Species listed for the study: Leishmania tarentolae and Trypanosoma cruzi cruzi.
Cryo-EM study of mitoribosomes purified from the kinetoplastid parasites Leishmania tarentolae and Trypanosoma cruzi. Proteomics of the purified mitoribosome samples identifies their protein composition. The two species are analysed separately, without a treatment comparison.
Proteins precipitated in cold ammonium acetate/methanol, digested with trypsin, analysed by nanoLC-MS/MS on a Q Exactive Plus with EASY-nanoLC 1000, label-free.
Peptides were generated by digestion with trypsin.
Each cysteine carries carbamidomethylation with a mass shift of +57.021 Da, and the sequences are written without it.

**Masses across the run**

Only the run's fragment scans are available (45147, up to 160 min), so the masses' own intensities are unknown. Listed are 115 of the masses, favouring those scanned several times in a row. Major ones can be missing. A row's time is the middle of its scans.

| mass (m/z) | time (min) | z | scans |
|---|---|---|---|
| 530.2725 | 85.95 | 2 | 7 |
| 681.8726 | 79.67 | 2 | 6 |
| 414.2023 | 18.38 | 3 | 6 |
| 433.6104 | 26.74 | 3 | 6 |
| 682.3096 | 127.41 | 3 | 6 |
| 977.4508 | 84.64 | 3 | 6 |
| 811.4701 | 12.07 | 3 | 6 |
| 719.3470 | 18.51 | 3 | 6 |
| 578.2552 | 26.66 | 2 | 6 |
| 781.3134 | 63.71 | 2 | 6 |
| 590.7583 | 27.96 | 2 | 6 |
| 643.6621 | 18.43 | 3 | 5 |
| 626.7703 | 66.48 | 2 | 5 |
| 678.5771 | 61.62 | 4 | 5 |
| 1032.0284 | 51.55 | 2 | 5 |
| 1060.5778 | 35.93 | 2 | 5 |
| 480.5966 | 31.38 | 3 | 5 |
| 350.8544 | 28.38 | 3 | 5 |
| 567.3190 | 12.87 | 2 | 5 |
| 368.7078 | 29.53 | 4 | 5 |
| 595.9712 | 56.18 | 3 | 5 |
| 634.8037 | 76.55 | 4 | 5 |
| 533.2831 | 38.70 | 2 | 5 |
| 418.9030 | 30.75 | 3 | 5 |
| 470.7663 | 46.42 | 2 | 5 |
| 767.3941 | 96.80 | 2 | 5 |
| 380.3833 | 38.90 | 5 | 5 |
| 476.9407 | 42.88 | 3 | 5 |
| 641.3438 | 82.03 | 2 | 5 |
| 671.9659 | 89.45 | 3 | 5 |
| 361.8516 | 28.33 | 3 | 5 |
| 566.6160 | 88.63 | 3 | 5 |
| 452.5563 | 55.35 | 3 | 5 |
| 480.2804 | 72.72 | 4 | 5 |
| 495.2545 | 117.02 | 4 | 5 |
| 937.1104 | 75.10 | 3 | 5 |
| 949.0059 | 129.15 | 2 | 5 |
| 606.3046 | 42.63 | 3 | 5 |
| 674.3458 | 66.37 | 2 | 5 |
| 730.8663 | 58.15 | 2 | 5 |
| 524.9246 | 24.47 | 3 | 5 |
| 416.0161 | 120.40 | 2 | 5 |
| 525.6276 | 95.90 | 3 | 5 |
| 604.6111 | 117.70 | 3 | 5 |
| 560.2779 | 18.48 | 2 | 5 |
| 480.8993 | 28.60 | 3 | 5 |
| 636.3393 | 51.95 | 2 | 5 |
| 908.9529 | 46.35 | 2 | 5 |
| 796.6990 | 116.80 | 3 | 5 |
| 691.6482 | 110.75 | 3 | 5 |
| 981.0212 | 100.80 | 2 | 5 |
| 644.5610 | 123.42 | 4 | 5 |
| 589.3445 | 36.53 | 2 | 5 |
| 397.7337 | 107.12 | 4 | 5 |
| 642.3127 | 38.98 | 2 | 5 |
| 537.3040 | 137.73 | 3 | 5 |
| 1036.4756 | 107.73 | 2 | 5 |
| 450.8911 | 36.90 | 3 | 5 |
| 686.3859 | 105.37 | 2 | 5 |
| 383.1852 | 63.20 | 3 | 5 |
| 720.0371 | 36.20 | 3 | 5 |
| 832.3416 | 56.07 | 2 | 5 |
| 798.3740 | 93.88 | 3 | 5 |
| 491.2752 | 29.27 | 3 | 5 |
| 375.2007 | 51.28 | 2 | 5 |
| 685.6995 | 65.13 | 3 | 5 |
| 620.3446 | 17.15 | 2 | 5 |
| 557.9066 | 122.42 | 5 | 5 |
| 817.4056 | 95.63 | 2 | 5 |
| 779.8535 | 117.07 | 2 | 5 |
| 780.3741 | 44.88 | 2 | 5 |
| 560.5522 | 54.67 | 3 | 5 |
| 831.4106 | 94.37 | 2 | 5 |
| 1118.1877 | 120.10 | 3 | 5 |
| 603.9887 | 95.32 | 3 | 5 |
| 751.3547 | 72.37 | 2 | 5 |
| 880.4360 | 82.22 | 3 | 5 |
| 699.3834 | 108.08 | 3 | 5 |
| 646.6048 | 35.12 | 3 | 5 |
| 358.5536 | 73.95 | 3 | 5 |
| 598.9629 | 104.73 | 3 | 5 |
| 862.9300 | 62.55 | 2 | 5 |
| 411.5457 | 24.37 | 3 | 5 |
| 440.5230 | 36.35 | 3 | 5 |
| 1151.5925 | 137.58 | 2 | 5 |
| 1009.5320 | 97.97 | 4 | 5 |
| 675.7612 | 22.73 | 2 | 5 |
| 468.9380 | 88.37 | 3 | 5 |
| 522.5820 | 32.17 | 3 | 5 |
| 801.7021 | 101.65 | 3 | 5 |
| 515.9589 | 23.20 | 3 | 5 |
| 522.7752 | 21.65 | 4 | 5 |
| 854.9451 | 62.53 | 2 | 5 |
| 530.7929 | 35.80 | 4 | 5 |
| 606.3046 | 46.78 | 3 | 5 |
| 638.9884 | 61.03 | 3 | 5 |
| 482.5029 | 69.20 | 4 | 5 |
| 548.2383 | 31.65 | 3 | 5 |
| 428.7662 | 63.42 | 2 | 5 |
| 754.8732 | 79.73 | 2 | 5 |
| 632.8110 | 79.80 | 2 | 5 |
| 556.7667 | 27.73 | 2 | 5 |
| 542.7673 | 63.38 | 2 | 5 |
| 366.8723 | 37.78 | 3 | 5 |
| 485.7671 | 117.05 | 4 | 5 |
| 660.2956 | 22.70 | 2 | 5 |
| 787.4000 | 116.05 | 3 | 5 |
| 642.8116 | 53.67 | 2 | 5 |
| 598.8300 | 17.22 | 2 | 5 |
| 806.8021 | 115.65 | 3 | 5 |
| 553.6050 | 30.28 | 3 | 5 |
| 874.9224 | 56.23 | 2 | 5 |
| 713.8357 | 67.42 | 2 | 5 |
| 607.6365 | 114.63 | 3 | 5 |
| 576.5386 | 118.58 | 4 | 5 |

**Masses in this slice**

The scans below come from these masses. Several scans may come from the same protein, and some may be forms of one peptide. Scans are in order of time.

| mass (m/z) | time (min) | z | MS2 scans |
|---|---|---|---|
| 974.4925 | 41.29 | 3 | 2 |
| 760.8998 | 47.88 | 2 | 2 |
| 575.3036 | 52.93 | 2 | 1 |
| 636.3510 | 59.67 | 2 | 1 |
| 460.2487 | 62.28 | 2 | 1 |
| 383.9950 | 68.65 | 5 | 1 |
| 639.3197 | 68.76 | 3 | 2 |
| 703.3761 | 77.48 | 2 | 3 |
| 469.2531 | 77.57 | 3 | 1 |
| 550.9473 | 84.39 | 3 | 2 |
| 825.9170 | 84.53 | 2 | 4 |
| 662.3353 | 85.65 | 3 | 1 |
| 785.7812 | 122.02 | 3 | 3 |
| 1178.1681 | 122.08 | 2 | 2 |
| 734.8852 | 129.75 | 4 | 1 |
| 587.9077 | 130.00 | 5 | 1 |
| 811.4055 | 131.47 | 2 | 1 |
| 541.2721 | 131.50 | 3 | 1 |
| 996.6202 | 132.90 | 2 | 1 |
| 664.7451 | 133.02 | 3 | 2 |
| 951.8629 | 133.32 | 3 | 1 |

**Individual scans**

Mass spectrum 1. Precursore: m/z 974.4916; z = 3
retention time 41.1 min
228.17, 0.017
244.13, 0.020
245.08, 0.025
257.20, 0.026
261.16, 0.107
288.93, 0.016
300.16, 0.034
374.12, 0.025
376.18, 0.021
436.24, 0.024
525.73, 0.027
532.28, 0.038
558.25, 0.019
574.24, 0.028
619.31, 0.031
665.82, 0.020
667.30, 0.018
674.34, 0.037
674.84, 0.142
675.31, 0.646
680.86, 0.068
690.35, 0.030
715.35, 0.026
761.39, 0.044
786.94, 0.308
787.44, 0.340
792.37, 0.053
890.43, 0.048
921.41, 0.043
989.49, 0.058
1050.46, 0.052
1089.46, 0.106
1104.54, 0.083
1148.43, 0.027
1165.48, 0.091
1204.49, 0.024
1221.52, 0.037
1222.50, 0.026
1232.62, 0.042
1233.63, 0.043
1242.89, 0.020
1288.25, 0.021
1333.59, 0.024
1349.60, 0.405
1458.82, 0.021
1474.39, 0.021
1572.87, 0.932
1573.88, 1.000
Interpretation: not identified

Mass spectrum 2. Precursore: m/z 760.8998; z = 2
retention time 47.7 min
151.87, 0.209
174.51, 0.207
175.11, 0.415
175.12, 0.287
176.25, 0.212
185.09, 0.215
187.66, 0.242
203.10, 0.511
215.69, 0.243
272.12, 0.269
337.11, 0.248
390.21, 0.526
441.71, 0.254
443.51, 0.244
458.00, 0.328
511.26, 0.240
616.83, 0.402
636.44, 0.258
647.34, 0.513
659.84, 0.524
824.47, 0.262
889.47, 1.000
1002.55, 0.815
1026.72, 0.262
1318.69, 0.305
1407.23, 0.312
Interpretation: TTSTQLEIEKSGAR [90%]
Source protein: PROP1-like PPR domain-containing protein (C3747_366g10, A0A2V2V865, Trypanosoma cruzi)
Peak assignments:
mz,ion
175.12,y1
390.21,y4
647.34,y6
889.47,y8
1002.55,y9
1318.69,y12
659.84,y12(2+)
203.10,b2
185.09,b2-18
272.12,b3-18
175.11,a2

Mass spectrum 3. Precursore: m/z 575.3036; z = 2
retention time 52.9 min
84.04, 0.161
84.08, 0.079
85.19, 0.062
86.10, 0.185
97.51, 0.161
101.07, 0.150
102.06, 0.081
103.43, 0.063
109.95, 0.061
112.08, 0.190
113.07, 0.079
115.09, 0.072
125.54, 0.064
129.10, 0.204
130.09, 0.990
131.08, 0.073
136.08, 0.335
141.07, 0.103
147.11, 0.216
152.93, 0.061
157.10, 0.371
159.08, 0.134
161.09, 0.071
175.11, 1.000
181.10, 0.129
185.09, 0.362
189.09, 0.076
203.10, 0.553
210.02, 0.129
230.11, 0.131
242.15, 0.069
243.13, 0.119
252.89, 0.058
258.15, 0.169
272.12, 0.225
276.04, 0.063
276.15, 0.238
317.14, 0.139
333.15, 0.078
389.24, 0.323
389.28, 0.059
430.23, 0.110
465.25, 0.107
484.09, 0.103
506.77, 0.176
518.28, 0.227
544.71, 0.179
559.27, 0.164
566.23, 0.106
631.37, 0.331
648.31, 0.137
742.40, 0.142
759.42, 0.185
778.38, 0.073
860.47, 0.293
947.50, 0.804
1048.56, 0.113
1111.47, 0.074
Compared with scan 2, the neutral mass is about 371.19 Da lighter. The peaks in common include scan 2's b2. Moved by the same mass: that scan's y6 to 276.15 (y2 here), y8 to 518.28 (y4 here), y9 to 631.37 (y5 here), y12 to 947.50 (y8 here).
Interpretation: TTSTQLEIEK [99%]
Source protein: PROP1-like PPR domain-containing protein (C3747_366g10, A0A2V2V865, Trypanosoma cruzi)
Peak assignments:
mz,ion
147.11,y1
276.15,y2
389.24,y3
518.28,y4
631.37,y5
759.42,y6
860.47,y7
947.50,y8
1048.56,y9
203.10,b2
129.10,y1-18
130.09,y1-17
258.15,y2-18
742.40,y6-17
465.25,y8-18(2+)
185.09,b2-18
272.12,b3-18
175.11,a2
161.09,TS-28 internal
189.09,TS internal
230.11,TQ internal
242.15,QL internal
243.13,LE internal
317.14,STQ internal
430.23,STQL internal
84.04,imm(E-18)
84.08,imm(K-17)
86.10,imm(L/I)
101.07,imm(Q)
102.06,imm(E)

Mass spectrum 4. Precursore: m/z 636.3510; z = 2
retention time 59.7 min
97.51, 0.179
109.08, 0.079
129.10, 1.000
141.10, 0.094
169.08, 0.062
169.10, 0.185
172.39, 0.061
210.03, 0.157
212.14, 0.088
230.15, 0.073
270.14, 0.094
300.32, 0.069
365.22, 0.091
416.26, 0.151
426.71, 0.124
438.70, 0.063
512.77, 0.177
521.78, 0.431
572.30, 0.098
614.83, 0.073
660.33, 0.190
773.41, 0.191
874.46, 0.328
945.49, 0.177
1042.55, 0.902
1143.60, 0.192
Interpretation: KTPATLEDLQR [99%]
Source protein: PROP1-like PPR domain-containing protein (C3747_366g10, A0A2V2V865, Trypanosoma cruzi)
Peak assignments:
mz,ion
416.26,y3
660.33,y5
773.41,y6
874.46,y7
945.49,y8
1042.55,y9
521.78,y9(2+)
1143.60,y10
572.30,y10(2+)
230.15,b2
512.77,y9-18(2+)
212.14,b2-18
141.10,PA-28 internal
169.10,PA internal
270.14,TPA internal

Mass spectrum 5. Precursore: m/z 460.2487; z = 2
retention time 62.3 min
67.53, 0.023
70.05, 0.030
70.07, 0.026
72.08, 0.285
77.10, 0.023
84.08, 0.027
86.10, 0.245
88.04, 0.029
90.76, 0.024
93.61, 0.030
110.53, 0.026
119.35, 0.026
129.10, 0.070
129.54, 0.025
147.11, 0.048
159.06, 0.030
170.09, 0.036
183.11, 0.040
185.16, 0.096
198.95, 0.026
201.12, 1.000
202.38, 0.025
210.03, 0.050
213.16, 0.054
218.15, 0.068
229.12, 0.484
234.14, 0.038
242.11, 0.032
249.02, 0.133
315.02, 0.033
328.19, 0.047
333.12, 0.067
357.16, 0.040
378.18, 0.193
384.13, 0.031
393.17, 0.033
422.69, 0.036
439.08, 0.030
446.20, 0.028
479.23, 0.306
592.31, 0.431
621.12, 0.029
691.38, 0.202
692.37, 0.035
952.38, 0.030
Interpretation: DLVITCAK [99%]
Source protein: Malate dehydrogenase (C3747_335g15, A0A2V2VB61, Trypanosoma cruzi)
Peak assignments:
mz,ion
147.11,y1
218.15,y2
378.18,y3
479.23,y4
592.31,y5
691.38,y6
229.12,b2
328.19,b3
129.10,y1-18
88.04,a1
201.12,a2
185.16,LV-28 internal
213.16,LV internal
333.12,TCA internal
446.20,ITCA internal
72.08,imm(V)
84.08,imm(K-17)
86.10,imm(L/I)

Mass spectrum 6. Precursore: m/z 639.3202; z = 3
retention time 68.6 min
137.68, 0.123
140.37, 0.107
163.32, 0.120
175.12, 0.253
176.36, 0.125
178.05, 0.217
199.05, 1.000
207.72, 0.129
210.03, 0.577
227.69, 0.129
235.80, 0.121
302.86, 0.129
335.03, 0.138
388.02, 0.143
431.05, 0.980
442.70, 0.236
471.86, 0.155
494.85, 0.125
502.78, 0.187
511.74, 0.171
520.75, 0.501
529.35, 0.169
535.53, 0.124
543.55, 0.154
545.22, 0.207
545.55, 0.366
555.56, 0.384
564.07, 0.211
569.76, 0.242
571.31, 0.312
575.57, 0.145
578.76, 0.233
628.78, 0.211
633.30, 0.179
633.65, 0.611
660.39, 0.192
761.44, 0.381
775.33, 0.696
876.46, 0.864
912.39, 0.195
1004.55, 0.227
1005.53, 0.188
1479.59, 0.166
Interpretation: FGRSPDDHKDTMAALVR [90%]
Source protein: PROP1-like PPR domain-containing protein (C3747_366g10, A0A2V2V865, Trypanosoma cruzi)
Peak assignments:
mz,ion
175.12,y1
529.35,y5
660.39,y6
761.44,y7
876.46,y8
1004.55,y9
502.78,y9(2+)
571.31,y10(2+)
775.33,b7
912.39,b8
520.75,b9(2+)
628.78,b11(2+)
511.74,b9-18(2+)
633.65,prec-17(3+)

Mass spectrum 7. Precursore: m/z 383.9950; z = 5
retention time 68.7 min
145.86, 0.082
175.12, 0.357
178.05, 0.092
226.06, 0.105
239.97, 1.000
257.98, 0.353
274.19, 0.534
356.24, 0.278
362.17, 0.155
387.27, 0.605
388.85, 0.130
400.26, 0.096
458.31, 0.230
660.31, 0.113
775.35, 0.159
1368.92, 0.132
Interpretation: FGRSPDDHKDTMAALVR [90%]
Source protein: PROP1-like PPR domain-containing protein (C3747_366g10, A0A2V2V865, Trypanosoma cruzi)
Peak assignments:
mz,ion
175.12,y1
274.19,y2
387.27,y3
458.31,y4
660.31,b6

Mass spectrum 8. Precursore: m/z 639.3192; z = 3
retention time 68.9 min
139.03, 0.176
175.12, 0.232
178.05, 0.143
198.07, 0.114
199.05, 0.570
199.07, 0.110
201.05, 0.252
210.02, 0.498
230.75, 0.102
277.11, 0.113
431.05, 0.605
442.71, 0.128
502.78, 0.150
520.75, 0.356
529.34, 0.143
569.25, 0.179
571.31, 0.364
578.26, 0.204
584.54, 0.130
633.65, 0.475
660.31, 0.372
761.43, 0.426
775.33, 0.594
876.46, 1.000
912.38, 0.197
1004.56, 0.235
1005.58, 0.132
The same precursor as scan 6 and at about the same time. Shared peaks include scan 6's b9(2+), y1, y5, y7, y8, y9, y9(2+) and y10(2+).
Interpretation: FGRSPDDHKDTMAALVR [90%]
Source protein: PROP1-like PPR domain-containing protein (C3747_366g10, A0A2V2V865, Trypanosoma cruzi)
Peak assignments:
mz,ion
175.12,y1
529.34,y5
761.43,y7
876.46,y8
1004.56,y9
502.78,y9(2+)
571.31,y10(2+)
660.31,b6
775.33,b7
912.38,b8
520.75,b9(2+)
578.26,b10(2+)
569.25,b10-18(2+)
633.65,prec-17(3+)

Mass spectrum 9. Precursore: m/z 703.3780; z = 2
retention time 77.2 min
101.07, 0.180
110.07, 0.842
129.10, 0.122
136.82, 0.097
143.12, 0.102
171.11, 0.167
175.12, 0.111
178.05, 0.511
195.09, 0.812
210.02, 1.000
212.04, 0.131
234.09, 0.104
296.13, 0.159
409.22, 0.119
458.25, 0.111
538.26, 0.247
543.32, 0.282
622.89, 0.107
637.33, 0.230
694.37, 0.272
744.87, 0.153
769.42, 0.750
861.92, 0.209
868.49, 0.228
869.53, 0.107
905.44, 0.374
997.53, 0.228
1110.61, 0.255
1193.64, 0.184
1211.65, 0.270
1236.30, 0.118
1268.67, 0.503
Interpretation: HGTLEVPEGPTLR [99%]
Source protein: PROP1-like PPR domain-containing protein (C3747_366g10, A0A2V2V865, Trypanosoma cruzi)
Peak assignments:
mz,ion
175.12,y1
543.32,y5
769.42,y7
868.49,y8
997.53,y9
1110.61,y10
1211.65,y11
1268.67,y12
195.09,b2
296.13,b3
409.22,b4
538.26,b5
637.33,b6
1193.64,y11-18
694.37,prec-18(2+)
110.07,imm(H)

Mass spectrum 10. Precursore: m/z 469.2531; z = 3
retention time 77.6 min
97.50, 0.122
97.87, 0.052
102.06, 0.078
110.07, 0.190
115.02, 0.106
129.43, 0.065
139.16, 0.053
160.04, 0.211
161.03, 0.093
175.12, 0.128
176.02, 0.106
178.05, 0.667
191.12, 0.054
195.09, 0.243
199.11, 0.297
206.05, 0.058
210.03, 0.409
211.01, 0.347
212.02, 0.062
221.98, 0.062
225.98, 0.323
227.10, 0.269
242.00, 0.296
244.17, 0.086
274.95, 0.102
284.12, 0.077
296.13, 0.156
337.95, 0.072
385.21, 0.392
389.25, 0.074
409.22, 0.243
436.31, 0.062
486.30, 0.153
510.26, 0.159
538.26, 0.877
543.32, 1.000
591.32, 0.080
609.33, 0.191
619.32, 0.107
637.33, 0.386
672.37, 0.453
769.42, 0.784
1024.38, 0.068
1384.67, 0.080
The same neutral mass as scan 9, at another charge and at about the same time. The peaks in common include scan 9's b2, b3, b4, b5, b6, y1, y5 and y7.
Interpretation: HGTLEVPEGPTLR [99%]
Source protein: PROP1-like PPR domain-containing protein (C3747_366g10, A0A2V2V865, Trypanosoma cruzi)
Peak assignments:
mz,ion
175.12,y1
389.25,y3
486.30,y4
543.32,y5
672.37,y6
769.42,y7
385.21,y7(2+)
195.09,b2
296.13,b3
409.22,b4
538.26,b5
637.33,b6
619.32,b6-18
510.26,a5
609.33,a6
199.11,PT internal
227.10,PE internal
284.12,PEG internal
102.06,imm(E)
110.07,imm(H)

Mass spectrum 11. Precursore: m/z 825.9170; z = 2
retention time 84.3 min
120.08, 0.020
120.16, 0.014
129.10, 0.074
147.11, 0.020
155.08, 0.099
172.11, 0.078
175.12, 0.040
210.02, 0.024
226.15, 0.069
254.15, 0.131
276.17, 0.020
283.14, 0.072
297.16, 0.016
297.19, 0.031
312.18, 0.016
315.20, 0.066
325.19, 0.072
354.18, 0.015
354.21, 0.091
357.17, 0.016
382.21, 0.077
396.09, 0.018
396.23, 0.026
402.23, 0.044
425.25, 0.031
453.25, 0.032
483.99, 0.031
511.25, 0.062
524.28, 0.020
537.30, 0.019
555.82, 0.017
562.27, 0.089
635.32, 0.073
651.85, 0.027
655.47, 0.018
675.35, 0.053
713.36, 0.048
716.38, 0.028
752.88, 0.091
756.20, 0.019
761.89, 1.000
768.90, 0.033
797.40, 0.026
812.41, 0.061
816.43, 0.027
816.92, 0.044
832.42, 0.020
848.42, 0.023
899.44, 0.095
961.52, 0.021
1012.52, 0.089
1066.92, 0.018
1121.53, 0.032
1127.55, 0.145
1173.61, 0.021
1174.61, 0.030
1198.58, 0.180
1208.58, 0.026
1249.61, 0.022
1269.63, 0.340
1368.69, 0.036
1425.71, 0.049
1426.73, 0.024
Interpretation: GAPGVAADLSHICSPAK [99%]
Source protein: Malate dehydrogenase (C3747_335g15, A0A2V2VB61, Trypanosoma cruzi)
Peak assignments:
mz,ion
147.11,y1
315.20,y3
402.23,y4
562.27,y5
675.35,y6
812.41,y7
899.44,y8
1012.52,y9
1127.55,y10
1198.58,y11
1269.63,y12
635.32,y12(2+)
1368.69,y13
1425.71,y14
713.36,y14(2+)
761.89,y15(2+)
797.40,y16(2+)
283.14,b4
382.21,b5
453.25,b6
524.28,b7
1249.61,b13
129.10,y1-18
297.19,y3-18
752.88,y15-18(2+)
354.21,a5
425.25,a6
816.92,prec-18(2+)
155.08,PG internal
254.15,PGV internal
325.19,APGV internal
396.23,PGVAA internal
511.25,PGVAAD internal

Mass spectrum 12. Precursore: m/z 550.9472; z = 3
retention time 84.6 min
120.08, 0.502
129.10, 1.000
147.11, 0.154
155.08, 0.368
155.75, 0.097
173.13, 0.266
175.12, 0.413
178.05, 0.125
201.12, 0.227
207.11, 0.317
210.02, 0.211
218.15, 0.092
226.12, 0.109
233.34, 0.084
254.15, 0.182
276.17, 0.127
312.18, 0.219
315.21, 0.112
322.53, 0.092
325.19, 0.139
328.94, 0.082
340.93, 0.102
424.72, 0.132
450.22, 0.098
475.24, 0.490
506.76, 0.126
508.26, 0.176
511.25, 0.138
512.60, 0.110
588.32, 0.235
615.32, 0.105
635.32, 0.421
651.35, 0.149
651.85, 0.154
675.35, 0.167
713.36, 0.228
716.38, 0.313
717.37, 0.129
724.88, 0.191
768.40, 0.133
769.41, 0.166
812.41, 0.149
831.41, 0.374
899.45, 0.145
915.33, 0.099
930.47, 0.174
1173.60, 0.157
Same neutral mass as scan 11, at another charge and at about the same time. The peaks in common include that scan's y1, y3, y6, y7, y8, y12(2+) and y14(2+).
Interpretation: GAPGVAADLSHICSPAK [98%]
Source protein: Malate dehydrogenase (C3747_335g15, A0A2V2VB61, Trypanosoma cruzi)
Peak assignments:
mz,ion
147.11,y1
218.15,y2
315.21,y3
675.35,y6
812.41,y7
899.45,y8
450.22,y8(2+)
506.76,y9(2+)
635.32,y12(2+)
713.36,y14(2+)
226.12,b3
129.10,y1-18
201.12,y2-17
254.15,PGV internal
325.19,APGV internal
511.25,PGVAAD internal
Further peaks fit a co-eluting peptide: ISFKDKVDQLYHR [z=3] - y1 175.12, y2 312.18, y3 475.24, y4 588.32, y5 716.38, y6 831.41, y7 930.47, y9 1173.60

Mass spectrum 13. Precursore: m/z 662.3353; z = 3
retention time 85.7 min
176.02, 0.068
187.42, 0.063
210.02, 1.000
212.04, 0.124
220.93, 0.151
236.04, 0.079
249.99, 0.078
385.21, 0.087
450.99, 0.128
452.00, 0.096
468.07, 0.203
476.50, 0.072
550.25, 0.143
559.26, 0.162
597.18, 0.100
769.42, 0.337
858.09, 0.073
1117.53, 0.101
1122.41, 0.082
Relative to scan 10, this peptide measures about 579.25 Da heavier. The peaks in common include that scan's y7 and y7(2+). Moved by the same mass: scan 10's b5 to 1117.53 (b9 here).
Interpretation: EMYRHGTLEVPEGPTLR [60%]
Source protein: PROP1-like PPR domain-containing protein (C3747_366g10, A0A2V2V865, Trypanosoma cruzi), if the peptide is right
Peak assignments:
mz,ion
769.42,y7
385.21,y7(2+)
1117.53,b9
559.26,b9(2+)
550.25,b9-18(2+)

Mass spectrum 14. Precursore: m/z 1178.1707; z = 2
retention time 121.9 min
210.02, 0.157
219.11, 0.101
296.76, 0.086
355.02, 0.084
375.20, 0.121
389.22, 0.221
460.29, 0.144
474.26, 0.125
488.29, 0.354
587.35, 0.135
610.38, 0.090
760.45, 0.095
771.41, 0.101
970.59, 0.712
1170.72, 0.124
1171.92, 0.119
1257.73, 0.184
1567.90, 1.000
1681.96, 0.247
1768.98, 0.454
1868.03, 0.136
Interpretation: AFIGVVSNPVNSTVPIAAETLKK [90%]
Source protein: Malate dehydrogenase (C3747_335g15, A0A2V2VB61, Trypanosoma cruzi)
Peak assignments:
mz,ion
760.45,y7
970.59,y9
1170.72,y11
1257.73,y12
1567.90,y15
1681.96,y16
1768.98,y17
1868.03,y18
219.11,b2
389.22,b4
488.29,b5
587.35,b6
771.41,b8-17
460.29,a5

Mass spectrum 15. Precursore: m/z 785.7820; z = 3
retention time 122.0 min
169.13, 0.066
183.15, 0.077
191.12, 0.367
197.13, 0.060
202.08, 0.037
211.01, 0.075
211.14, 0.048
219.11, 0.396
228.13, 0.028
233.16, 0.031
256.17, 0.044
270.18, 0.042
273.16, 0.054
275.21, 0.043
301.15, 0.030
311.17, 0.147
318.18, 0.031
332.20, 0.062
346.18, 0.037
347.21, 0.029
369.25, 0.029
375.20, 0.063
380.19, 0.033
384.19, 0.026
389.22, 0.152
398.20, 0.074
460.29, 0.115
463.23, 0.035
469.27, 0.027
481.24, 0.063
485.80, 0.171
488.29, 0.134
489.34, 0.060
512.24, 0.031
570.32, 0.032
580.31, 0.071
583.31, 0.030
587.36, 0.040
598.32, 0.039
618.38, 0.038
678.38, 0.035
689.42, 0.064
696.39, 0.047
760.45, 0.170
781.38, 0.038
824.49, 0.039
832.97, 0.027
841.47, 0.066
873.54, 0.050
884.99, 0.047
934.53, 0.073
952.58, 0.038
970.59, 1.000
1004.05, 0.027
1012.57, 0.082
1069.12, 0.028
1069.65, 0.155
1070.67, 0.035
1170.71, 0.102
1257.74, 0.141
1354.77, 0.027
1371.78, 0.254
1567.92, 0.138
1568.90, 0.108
Same neutral mass as scan 14, in a different charge state and at about the same time. The peaks in common include that scan's b4, b5, b6, y7, y9, y11, y12 and y15.
Interpretation: AFIGVVSNPVNSTVPIAAETLKK [99%]
Source protein: Malate dehydrogenase (C3747_335g15, A0A2V2VB61, Trypanosoma cruzi)
Peak assignments:
mz,ion
275.21,y2
489.34,y4
618.38,y5
689.42,y6
760.45,y7
873.54,y8
970.59,y9
485.80,y9(2+)
1069.65,y10
1170.71,y11
1257.74,y12
1371.78,y13
1567.92,y15
841.47,y16(2+)
884.99,y17(2+)
934.53,y18(2+)
1012.57,y20(2+)
1069.12,y21(2+)
219.11,b2
332.20,b3
389.22,b4
488.29,b5
587.36,b6
952.58,y9-18
1354.77,y13-17
832.97,y16-17(2+)
1004.05,y20-17(2+)
191.12,a2
460.29,a5
169.13,PV-28 internal
183.15,PI-28 internal
197.13,PV internal
202.08,SN internal
211.14,PI internal
256.17,GVV internal
270.18,IGV internal
301.15,VSN internal
311.17,NPV internal
318.18,FIG internal
369.25,IGVV internal
398.20,VSNP internal
583.31,PIAAET internal
598.32,PVNSTV internal

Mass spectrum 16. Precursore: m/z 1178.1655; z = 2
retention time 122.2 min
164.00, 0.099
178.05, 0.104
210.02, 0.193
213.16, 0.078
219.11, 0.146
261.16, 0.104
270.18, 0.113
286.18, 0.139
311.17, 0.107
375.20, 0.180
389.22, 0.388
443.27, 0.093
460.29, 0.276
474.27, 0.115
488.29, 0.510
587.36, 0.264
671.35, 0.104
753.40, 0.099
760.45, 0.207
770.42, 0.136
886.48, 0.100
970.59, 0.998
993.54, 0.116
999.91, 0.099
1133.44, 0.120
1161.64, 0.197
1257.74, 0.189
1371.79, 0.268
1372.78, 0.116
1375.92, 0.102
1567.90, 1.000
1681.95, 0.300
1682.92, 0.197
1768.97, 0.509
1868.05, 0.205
Same neutral mass as scan 15, in a different charge state and at about the same time. Shared peaks include that scan's b4, b5, b6, y7, y9, y12, y13 and y15.
Interpretation: AFIGVVSNPVNSTVPIAAETLKK [90%]
Source protein: Malate dehydrogenase (C3747_335g15, A0A2V2VB61, Trypanosoma cruzi)
Peak assignments:
mz,ion
760.45,y7
970.59,y9
1257.74,y12
1371.79,y13
1567.90,y15
1681.95,y16
1768.97,y17
1868.05,y18
219.11,b2
389.22,b4
488.29,b5
587.36,b6
770.42,b8-18
460.29,a5
261.16,FI internal
270.18,IGV internal
286.18,VVS internal
311.17,NPV internal

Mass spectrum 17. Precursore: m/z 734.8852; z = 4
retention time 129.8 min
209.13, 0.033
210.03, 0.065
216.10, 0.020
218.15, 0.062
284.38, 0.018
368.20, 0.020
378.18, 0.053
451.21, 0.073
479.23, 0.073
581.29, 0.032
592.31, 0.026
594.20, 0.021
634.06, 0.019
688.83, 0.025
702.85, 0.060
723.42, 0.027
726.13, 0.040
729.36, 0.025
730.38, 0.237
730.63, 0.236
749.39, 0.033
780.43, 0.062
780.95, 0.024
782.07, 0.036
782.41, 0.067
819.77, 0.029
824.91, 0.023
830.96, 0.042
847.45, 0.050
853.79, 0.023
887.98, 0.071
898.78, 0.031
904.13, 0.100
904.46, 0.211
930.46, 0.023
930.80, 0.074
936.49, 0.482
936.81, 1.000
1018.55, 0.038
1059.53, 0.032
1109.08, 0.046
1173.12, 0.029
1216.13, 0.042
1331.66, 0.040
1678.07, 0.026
Interpretation: KPGMTRDDLFNTNASIVRDLVITCAK at M+1 [99%]
Source protein: Malate dehydrogenase (C3747_335g15, A0A2V2VB61, Trypanosoma cruzi)
Peak assignments:
mz,ion
218.15,y2
378.18,y3
479.23,y4
592.31,y5
723.42,y13(2+)
780.43,y14(2+)
830.96,y15(2+)
887.98,y16(2+)
904.13,y24(3+)
936.49,y25(3+)
451.21,b8(2+)
581.29,b10(2+)
688.83,b12(2+)
824.91,b15(2+)
782.07,b21(3+)
819.77,b22(3+)
930.46,b25(3+)
209.13,b2-17
730.38,prec-17(4+)
730.63,prec-17(4+) 13C
782.41,b21(3+) 13C
904.46,y24(3+) 13C
936.81,y25(3+) 13C

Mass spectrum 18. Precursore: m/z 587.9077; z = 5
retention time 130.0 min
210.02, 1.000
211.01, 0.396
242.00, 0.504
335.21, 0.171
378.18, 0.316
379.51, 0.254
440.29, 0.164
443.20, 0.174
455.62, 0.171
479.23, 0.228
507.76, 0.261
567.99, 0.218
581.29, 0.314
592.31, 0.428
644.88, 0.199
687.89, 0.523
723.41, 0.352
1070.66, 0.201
Against scan 5, this peptide measures about 2016.02 Da heavier. The peaks in common include scan 5's y3, y4 and y5.
Interpretation: KPGMTRDDLFNTNASIVRDLVITCAK [90%]
Source protein: Malate dehydrogenase (C3747_335g15, A0A2V2VB61, Trypanosoma cruzi)
Peak assignments:
mz,ion
378.18,y3
479.23,y4
592.31,y5
687.89,y12(2+)
723.41,y13(2+)
507.76,b9(2+)
581.29,b10(2+)

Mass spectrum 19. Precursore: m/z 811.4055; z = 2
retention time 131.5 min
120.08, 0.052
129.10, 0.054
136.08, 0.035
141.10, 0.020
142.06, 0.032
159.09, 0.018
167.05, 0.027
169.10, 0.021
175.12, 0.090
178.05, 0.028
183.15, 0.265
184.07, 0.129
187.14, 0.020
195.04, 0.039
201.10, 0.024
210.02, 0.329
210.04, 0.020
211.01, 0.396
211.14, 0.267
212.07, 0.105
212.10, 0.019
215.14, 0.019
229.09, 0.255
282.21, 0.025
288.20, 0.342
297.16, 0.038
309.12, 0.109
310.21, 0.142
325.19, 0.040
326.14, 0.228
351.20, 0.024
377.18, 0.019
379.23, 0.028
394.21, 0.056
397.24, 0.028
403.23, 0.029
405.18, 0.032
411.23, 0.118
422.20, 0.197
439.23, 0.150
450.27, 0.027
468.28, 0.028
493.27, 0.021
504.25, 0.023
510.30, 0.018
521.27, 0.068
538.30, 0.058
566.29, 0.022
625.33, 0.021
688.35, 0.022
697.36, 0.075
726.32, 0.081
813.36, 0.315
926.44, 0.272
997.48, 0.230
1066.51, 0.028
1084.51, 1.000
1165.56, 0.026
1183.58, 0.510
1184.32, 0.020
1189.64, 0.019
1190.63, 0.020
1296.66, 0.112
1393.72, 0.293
Interpretation: NNPLVSALSCYDLR [99%]
Source protein: Malate dehydrogenase (C3747_335g15, A0A2V2VB61, Trypanosoma cruzi)
Peak assignments:
mz,ion
175.12,y1
288.20,y2
403.23,y3
566.29,y4
726.32,y5
813.36,y6
926.44,y7
997.48,y8
1084.51,y9
1183.58,y10
1296.66,y11
1393.72,y12
697.36,y12(2+)
229.09,b2
326.14,b3
439.23,b4
538.30,b5
625.33,b6
1165.56,y10-18
688.35,y12-18(2+)
212.07,b2-17
309.12,b3-17
422.20,b4-17
521.27,b5-17
201.10,a2
411.23,a4
510.30,a5
183.15,PL-28 internal
211.14,PL internal
212.10,NP internal
310.21,PLV internal
325.19,NPL internal
397.24,PLVS internal
468.28,PLVSA internal
136.08,imm(Y)

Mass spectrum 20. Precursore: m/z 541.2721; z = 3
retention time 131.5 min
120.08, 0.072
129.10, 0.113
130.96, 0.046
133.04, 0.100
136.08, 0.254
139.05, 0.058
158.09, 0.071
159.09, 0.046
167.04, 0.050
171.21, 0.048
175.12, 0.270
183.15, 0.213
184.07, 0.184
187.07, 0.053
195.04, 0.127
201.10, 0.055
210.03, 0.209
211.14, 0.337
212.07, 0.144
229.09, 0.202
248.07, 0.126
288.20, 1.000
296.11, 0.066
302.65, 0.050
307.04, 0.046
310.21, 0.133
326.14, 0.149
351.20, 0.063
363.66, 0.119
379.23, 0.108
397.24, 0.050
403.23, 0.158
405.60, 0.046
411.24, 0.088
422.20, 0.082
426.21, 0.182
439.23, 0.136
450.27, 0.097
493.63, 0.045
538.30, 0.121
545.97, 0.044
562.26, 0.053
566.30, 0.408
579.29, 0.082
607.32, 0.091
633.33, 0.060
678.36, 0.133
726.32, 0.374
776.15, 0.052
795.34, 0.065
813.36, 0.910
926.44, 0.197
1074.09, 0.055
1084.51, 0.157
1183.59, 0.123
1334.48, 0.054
The same neutral mass as scan 19, at another charge and at about the same time. The peaks in common include scan 19's y2, y3, y4, y5, y6, y7, y9 and y10.
Interpretation: NNPLVSALSCYDLR [99%]
Source protein: Malate dehydrogenase (C3747_335g15, A0A2V2VB61, Trypanosoma cruzi)
Peak assignments:
mz,ion
175.12,y1
288.20,y2
403.23,y3
566.30,y4
726.32,y5
363.66,y5(2+)
813.36,y6
926.44,y7
1084.51,y9
1183.59,y10
229.09,b2
326.14,b3
439.23,b4
538.30,b5
158.09,y1-17
795.34,y6-18
212.07,b2-17
422.20,b4-17
607.32,b6-18
678.36,b7-18
201.10,a2
411.24,a4
183.15,PL-28 internal
211.14,PL internal
248.07,SC internal
310.21,PLV internal
397.24,PLVS internal
133.04,imm(C(cam))
136.08,imm(Y)

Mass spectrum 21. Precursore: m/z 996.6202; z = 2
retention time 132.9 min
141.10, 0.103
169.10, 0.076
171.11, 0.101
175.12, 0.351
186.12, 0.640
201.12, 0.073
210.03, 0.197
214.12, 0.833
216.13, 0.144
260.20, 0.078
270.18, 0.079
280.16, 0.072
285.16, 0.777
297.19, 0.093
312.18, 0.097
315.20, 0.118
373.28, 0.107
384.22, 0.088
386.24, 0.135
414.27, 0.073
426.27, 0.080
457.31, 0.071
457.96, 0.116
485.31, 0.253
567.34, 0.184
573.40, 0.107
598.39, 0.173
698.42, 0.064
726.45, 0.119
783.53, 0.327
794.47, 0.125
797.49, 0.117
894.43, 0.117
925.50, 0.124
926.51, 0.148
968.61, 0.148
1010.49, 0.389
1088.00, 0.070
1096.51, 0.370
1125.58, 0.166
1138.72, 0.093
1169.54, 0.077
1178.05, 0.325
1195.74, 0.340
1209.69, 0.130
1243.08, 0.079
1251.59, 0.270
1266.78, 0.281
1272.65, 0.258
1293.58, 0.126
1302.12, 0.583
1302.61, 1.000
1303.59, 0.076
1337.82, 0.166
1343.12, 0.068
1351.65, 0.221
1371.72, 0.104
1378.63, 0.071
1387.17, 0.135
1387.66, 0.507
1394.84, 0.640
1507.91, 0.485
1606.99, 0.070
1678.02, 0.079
Interpretation: SKVAVLGAAGGIGQPLSLLLK [90%]
Source protein: Malate dehydrogenase (C3747_335g15, A0A2V2VB61, Trypanosoma cruzi)
Peak assignments:
mz,ion
260.20,y2
373.28,y3
573.40,y5
783.53,y7
968.61,y9
1138.72,y11
1195.74,y12
1266.78,y13
1337.82,y14
1394.84,y15
1507.91,y16
1606.99,y17
1678.02,y18
216.13,b2
315.20,b3
386.24,b4
485.31,b5
598.39,b6
726.45,b8
797.49,b9
1209.69,b14
297.19,b3-18
457.31,a5
270.18,VAV internal
285.16,GGIG internal

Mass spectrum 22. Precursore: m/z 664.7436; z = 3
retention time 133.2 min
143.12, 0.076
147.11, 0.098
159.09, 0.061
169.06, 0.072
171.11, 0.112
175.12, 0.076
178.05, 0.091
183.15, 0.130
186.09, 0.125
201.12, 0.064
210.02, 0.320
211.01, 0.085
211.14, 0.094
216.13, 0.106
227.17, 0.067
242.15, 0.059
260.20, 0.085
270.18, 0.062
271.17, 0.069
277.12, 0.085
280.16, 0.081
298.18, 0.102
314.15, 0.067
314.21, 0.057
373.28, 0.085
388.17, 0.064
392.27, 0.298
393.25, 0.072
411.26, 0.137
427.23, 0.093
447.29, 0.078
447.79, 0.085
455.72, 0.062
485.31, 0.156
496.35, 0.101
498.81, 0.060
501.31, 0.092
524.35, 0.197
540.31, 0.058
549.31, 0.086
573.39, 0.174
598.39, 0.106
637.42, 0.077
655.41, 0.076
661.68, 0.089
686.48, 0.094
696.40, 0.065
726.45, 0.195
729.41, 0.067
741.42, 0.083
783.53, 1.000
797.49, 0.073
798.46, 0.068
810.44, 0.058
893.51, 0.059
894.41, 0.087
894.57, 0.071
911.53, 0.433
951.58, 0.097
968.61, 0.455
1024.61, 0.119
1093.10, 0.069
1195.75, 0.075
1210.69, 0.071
Same neutral mass as scan 21, in a different charge state and at about the same time. The peaks in common include scan 21's b8, b9, y2, y3, y5, y7, y9 and y12.
Interpretation: SKVAVLGAAGGIGQPLSLLLK [99%]
Source protein: Malate dehydrogenase (C3747_335g15, A0A2V2VB61, Trypanosoma cruzi)
Peak assignments:
mz,ion
147.11,y1
260.20,y2
373.28,y3
573.39,y5
686.48,y6
783.53,y7
392.27,y7(2+)
968.61,y9
1195.75,y12
216.13,b2
485.31,b5
598.39,b6
655.41,b7
726.45,b8
797.49,b9
911.53,b11
1024.61,b12
894.57,y8-17
447.29,y8-18(2+)
951.58,y9-17
298.18,b3-17
893.51,b11-18
143.12,VA-28 internal
171.11,VA internal
183.15,PL-28 internal
186.09,GQ internal
201.12,LS internal
211.14,PL internal
227.17,LL internal
242.15,LGA internal
270.18,VAV internal
314.21,LSL internal
411.26,PLSL internal
637.42,PLSLLL internal
447.79,y8-18(2+) 13C

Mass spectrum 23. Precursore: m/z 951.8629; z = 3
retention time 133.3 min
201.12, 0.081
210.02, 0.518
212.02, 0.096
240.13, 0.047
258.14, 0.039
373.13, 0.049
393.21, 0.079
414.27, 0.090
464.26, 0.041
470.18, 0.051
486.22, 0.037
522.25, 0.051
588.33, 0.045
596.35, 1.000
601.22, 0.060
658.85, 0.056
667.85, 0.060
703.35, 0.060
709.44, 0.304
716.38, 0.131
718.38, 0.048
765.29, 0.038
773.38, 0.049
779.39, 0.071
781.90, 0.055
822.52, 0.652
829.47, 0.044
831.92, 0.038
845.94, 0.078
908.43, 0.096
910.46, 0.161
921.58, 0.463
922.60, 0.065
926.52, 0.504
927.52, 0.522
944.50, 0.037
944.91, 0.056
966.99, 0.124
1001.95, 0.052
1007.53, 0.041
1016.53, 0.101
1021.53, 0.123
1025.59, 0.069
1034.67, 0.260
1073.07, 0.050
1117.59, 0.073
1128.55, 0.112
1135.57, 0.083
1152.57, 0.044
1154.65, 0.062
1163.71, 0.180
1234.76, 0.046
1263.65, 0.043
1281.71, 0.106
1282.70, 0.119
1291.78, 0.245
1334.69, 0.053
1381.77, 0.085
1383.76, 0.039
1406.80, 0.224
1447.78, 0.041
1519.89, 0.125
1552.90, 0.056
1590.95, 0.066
Interpretation: VTGYTKEEINKALDGAELVLIPAGVPR [99%]
Source protein: Malate dehydrogenase (C3747_335g15, A0A2V2VB61, Trypanosoma cruzi)
Peak assignments:
mz,ion
596.35,y6
709.44,y7
822.52,y8
921.58,y9
1034.67,y10
1163.71,y11
1234.76,y12
1291.78,y13
1406.80,y14
1519.89,y15
1590.95,y16
201.12,b2
258.14,b3
522.25,b5
779.39,b7
908.43,b8
1021.53,b9
1135.57,b10
1263.65,b11
1334.69,b12
667.85,b12(2+)
1447.78,b13
781.90,b14(2+)
845.94,b16(2+)
910.46,b17(2+)
966.99,b18(2+)
1016.53,b19(2+)
1073.07,b20(2+)
240.13,b3-18
658.85,b12-18(2+)
773.38,b14-17(2+)
1007.53,b19-18(2+)
1282.70,b25-18(2+)
373.13,DGAE internal
393.21,YTK internal
486.22,EEIN internal

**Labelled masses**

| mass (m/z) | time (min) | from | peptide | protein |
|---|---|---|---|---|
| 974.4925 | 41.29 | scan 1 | unassigned | - |
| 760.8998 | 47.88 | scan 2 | TTSTQLEIEKSGAR | PROP1-like PPR domain-containing protein (A0A2V2V865) |
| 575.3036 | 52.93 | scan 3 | TTSTQLEIEK | PROP1-like PPR domain-containing protein (A0A2V2V865) |
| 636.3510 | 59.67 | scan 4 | KTPATLEDLQR | PROP1-like PPR domain-containing protein (A0A2V2V865) |
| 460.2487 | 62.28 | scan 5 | DLVITCAK | Malate dehydrogenase (A0A2V2VB61) |
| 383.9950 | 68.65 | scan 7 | FGRSPDDHKDTMAALVR | PROP1-like PPR domain-containing protein (A0A2V2V865) |
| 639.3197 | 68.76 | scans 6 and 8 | FGRSPDDHKDTMAALVR | PROP1-like PPR domain-containing protein (A0A2V2V865) |
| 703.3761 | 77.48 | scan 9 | HGTLEVPEGPTLR | PROP1-like PPR domain-containing protein (A0A2V2V865) |
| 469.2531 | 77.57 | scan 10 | HGTLEVPEGPTLR | PROP1-like PPR domain-containing protein (A0A2V2V865) |
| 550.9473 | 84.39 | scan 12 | GAPGVAADLSHICSPAK | Malate dehydrogenase (A0A2V2VB61) |
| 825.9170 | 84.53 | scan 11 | GAPGVAADLSHICSPAK | Malate dehydrogenase (A0A2V2VB61) |
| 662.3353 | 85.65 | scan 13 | EMYRHGTLEVPEGPTLR (uncertain) | PROP1-like PPR domain-containing protein (A0A2V2V865), if the peptide is right |
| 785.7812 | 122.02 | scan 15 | AFIGVVSNPVNSTVPIAAETLKK | Malate dehydrogenase (A0A2V2VB61) |
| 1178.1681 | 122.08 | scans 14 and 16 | AFIGVVSNPVNSTVPIAAETLKK | Malate dehydrogenase (A0A2V2VB61) |
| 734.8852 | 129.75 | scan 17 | KPGMTRDDLFNTNASIVRDLVITCAK at M+1 | Malate dehydrogenase (A0A2V2VB61) |
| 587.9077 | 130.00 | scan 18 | KPGMTRDDLFNTNASIVRDLVITCAK | Malate dehydrogenase (A0A2V2VB61) |
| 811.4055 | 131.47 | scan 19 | NNPLVSALSCYDLR | Malate dehydrogenase (A0A2V2VB61) |
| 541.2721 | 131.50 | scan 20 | NNPLVSALSCYDLR | Malate dehydrogenase (A0A2V2VB61) |
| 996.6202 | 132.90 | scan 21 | SKVAVLGAAGGIGQPLSLLLK | Malate dehydrogenase (A0A2V2VB61) |
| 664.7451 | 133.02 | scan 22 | SKVAVLGAAGGIGQPLSLLLK | Malate dehydrogenase (A0A2V2VB61) |
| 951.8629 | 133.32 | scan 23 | VTGYTKEEINKALDGAELVLIPAGVPR | Malate dehydrogenase (A0A2V2VB61) |

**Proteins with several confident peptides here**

- Scans 2, 3, 4, 6, 7, 8, 9 and 10: 5 peptides of PROP1-like PPR domain-containing protein (C3747_366g10, A0A2V2V865, Trypanosoma cruzi). These scans cover residues 819-832, 948-977 and 985-995 of its 1026 residues. Scan 13 may belong here too.
- Scans 5, 11, 12, 14, 15, 16, 17, 18, 19, 20, 21, 22 and 23: 7 peptides of Malate dehydrogenase (C3747_335g15, A0A2V2VB61, Trypanosoma cruzi). These scans cover residues 10-114 and 119-141 of its 318 residues.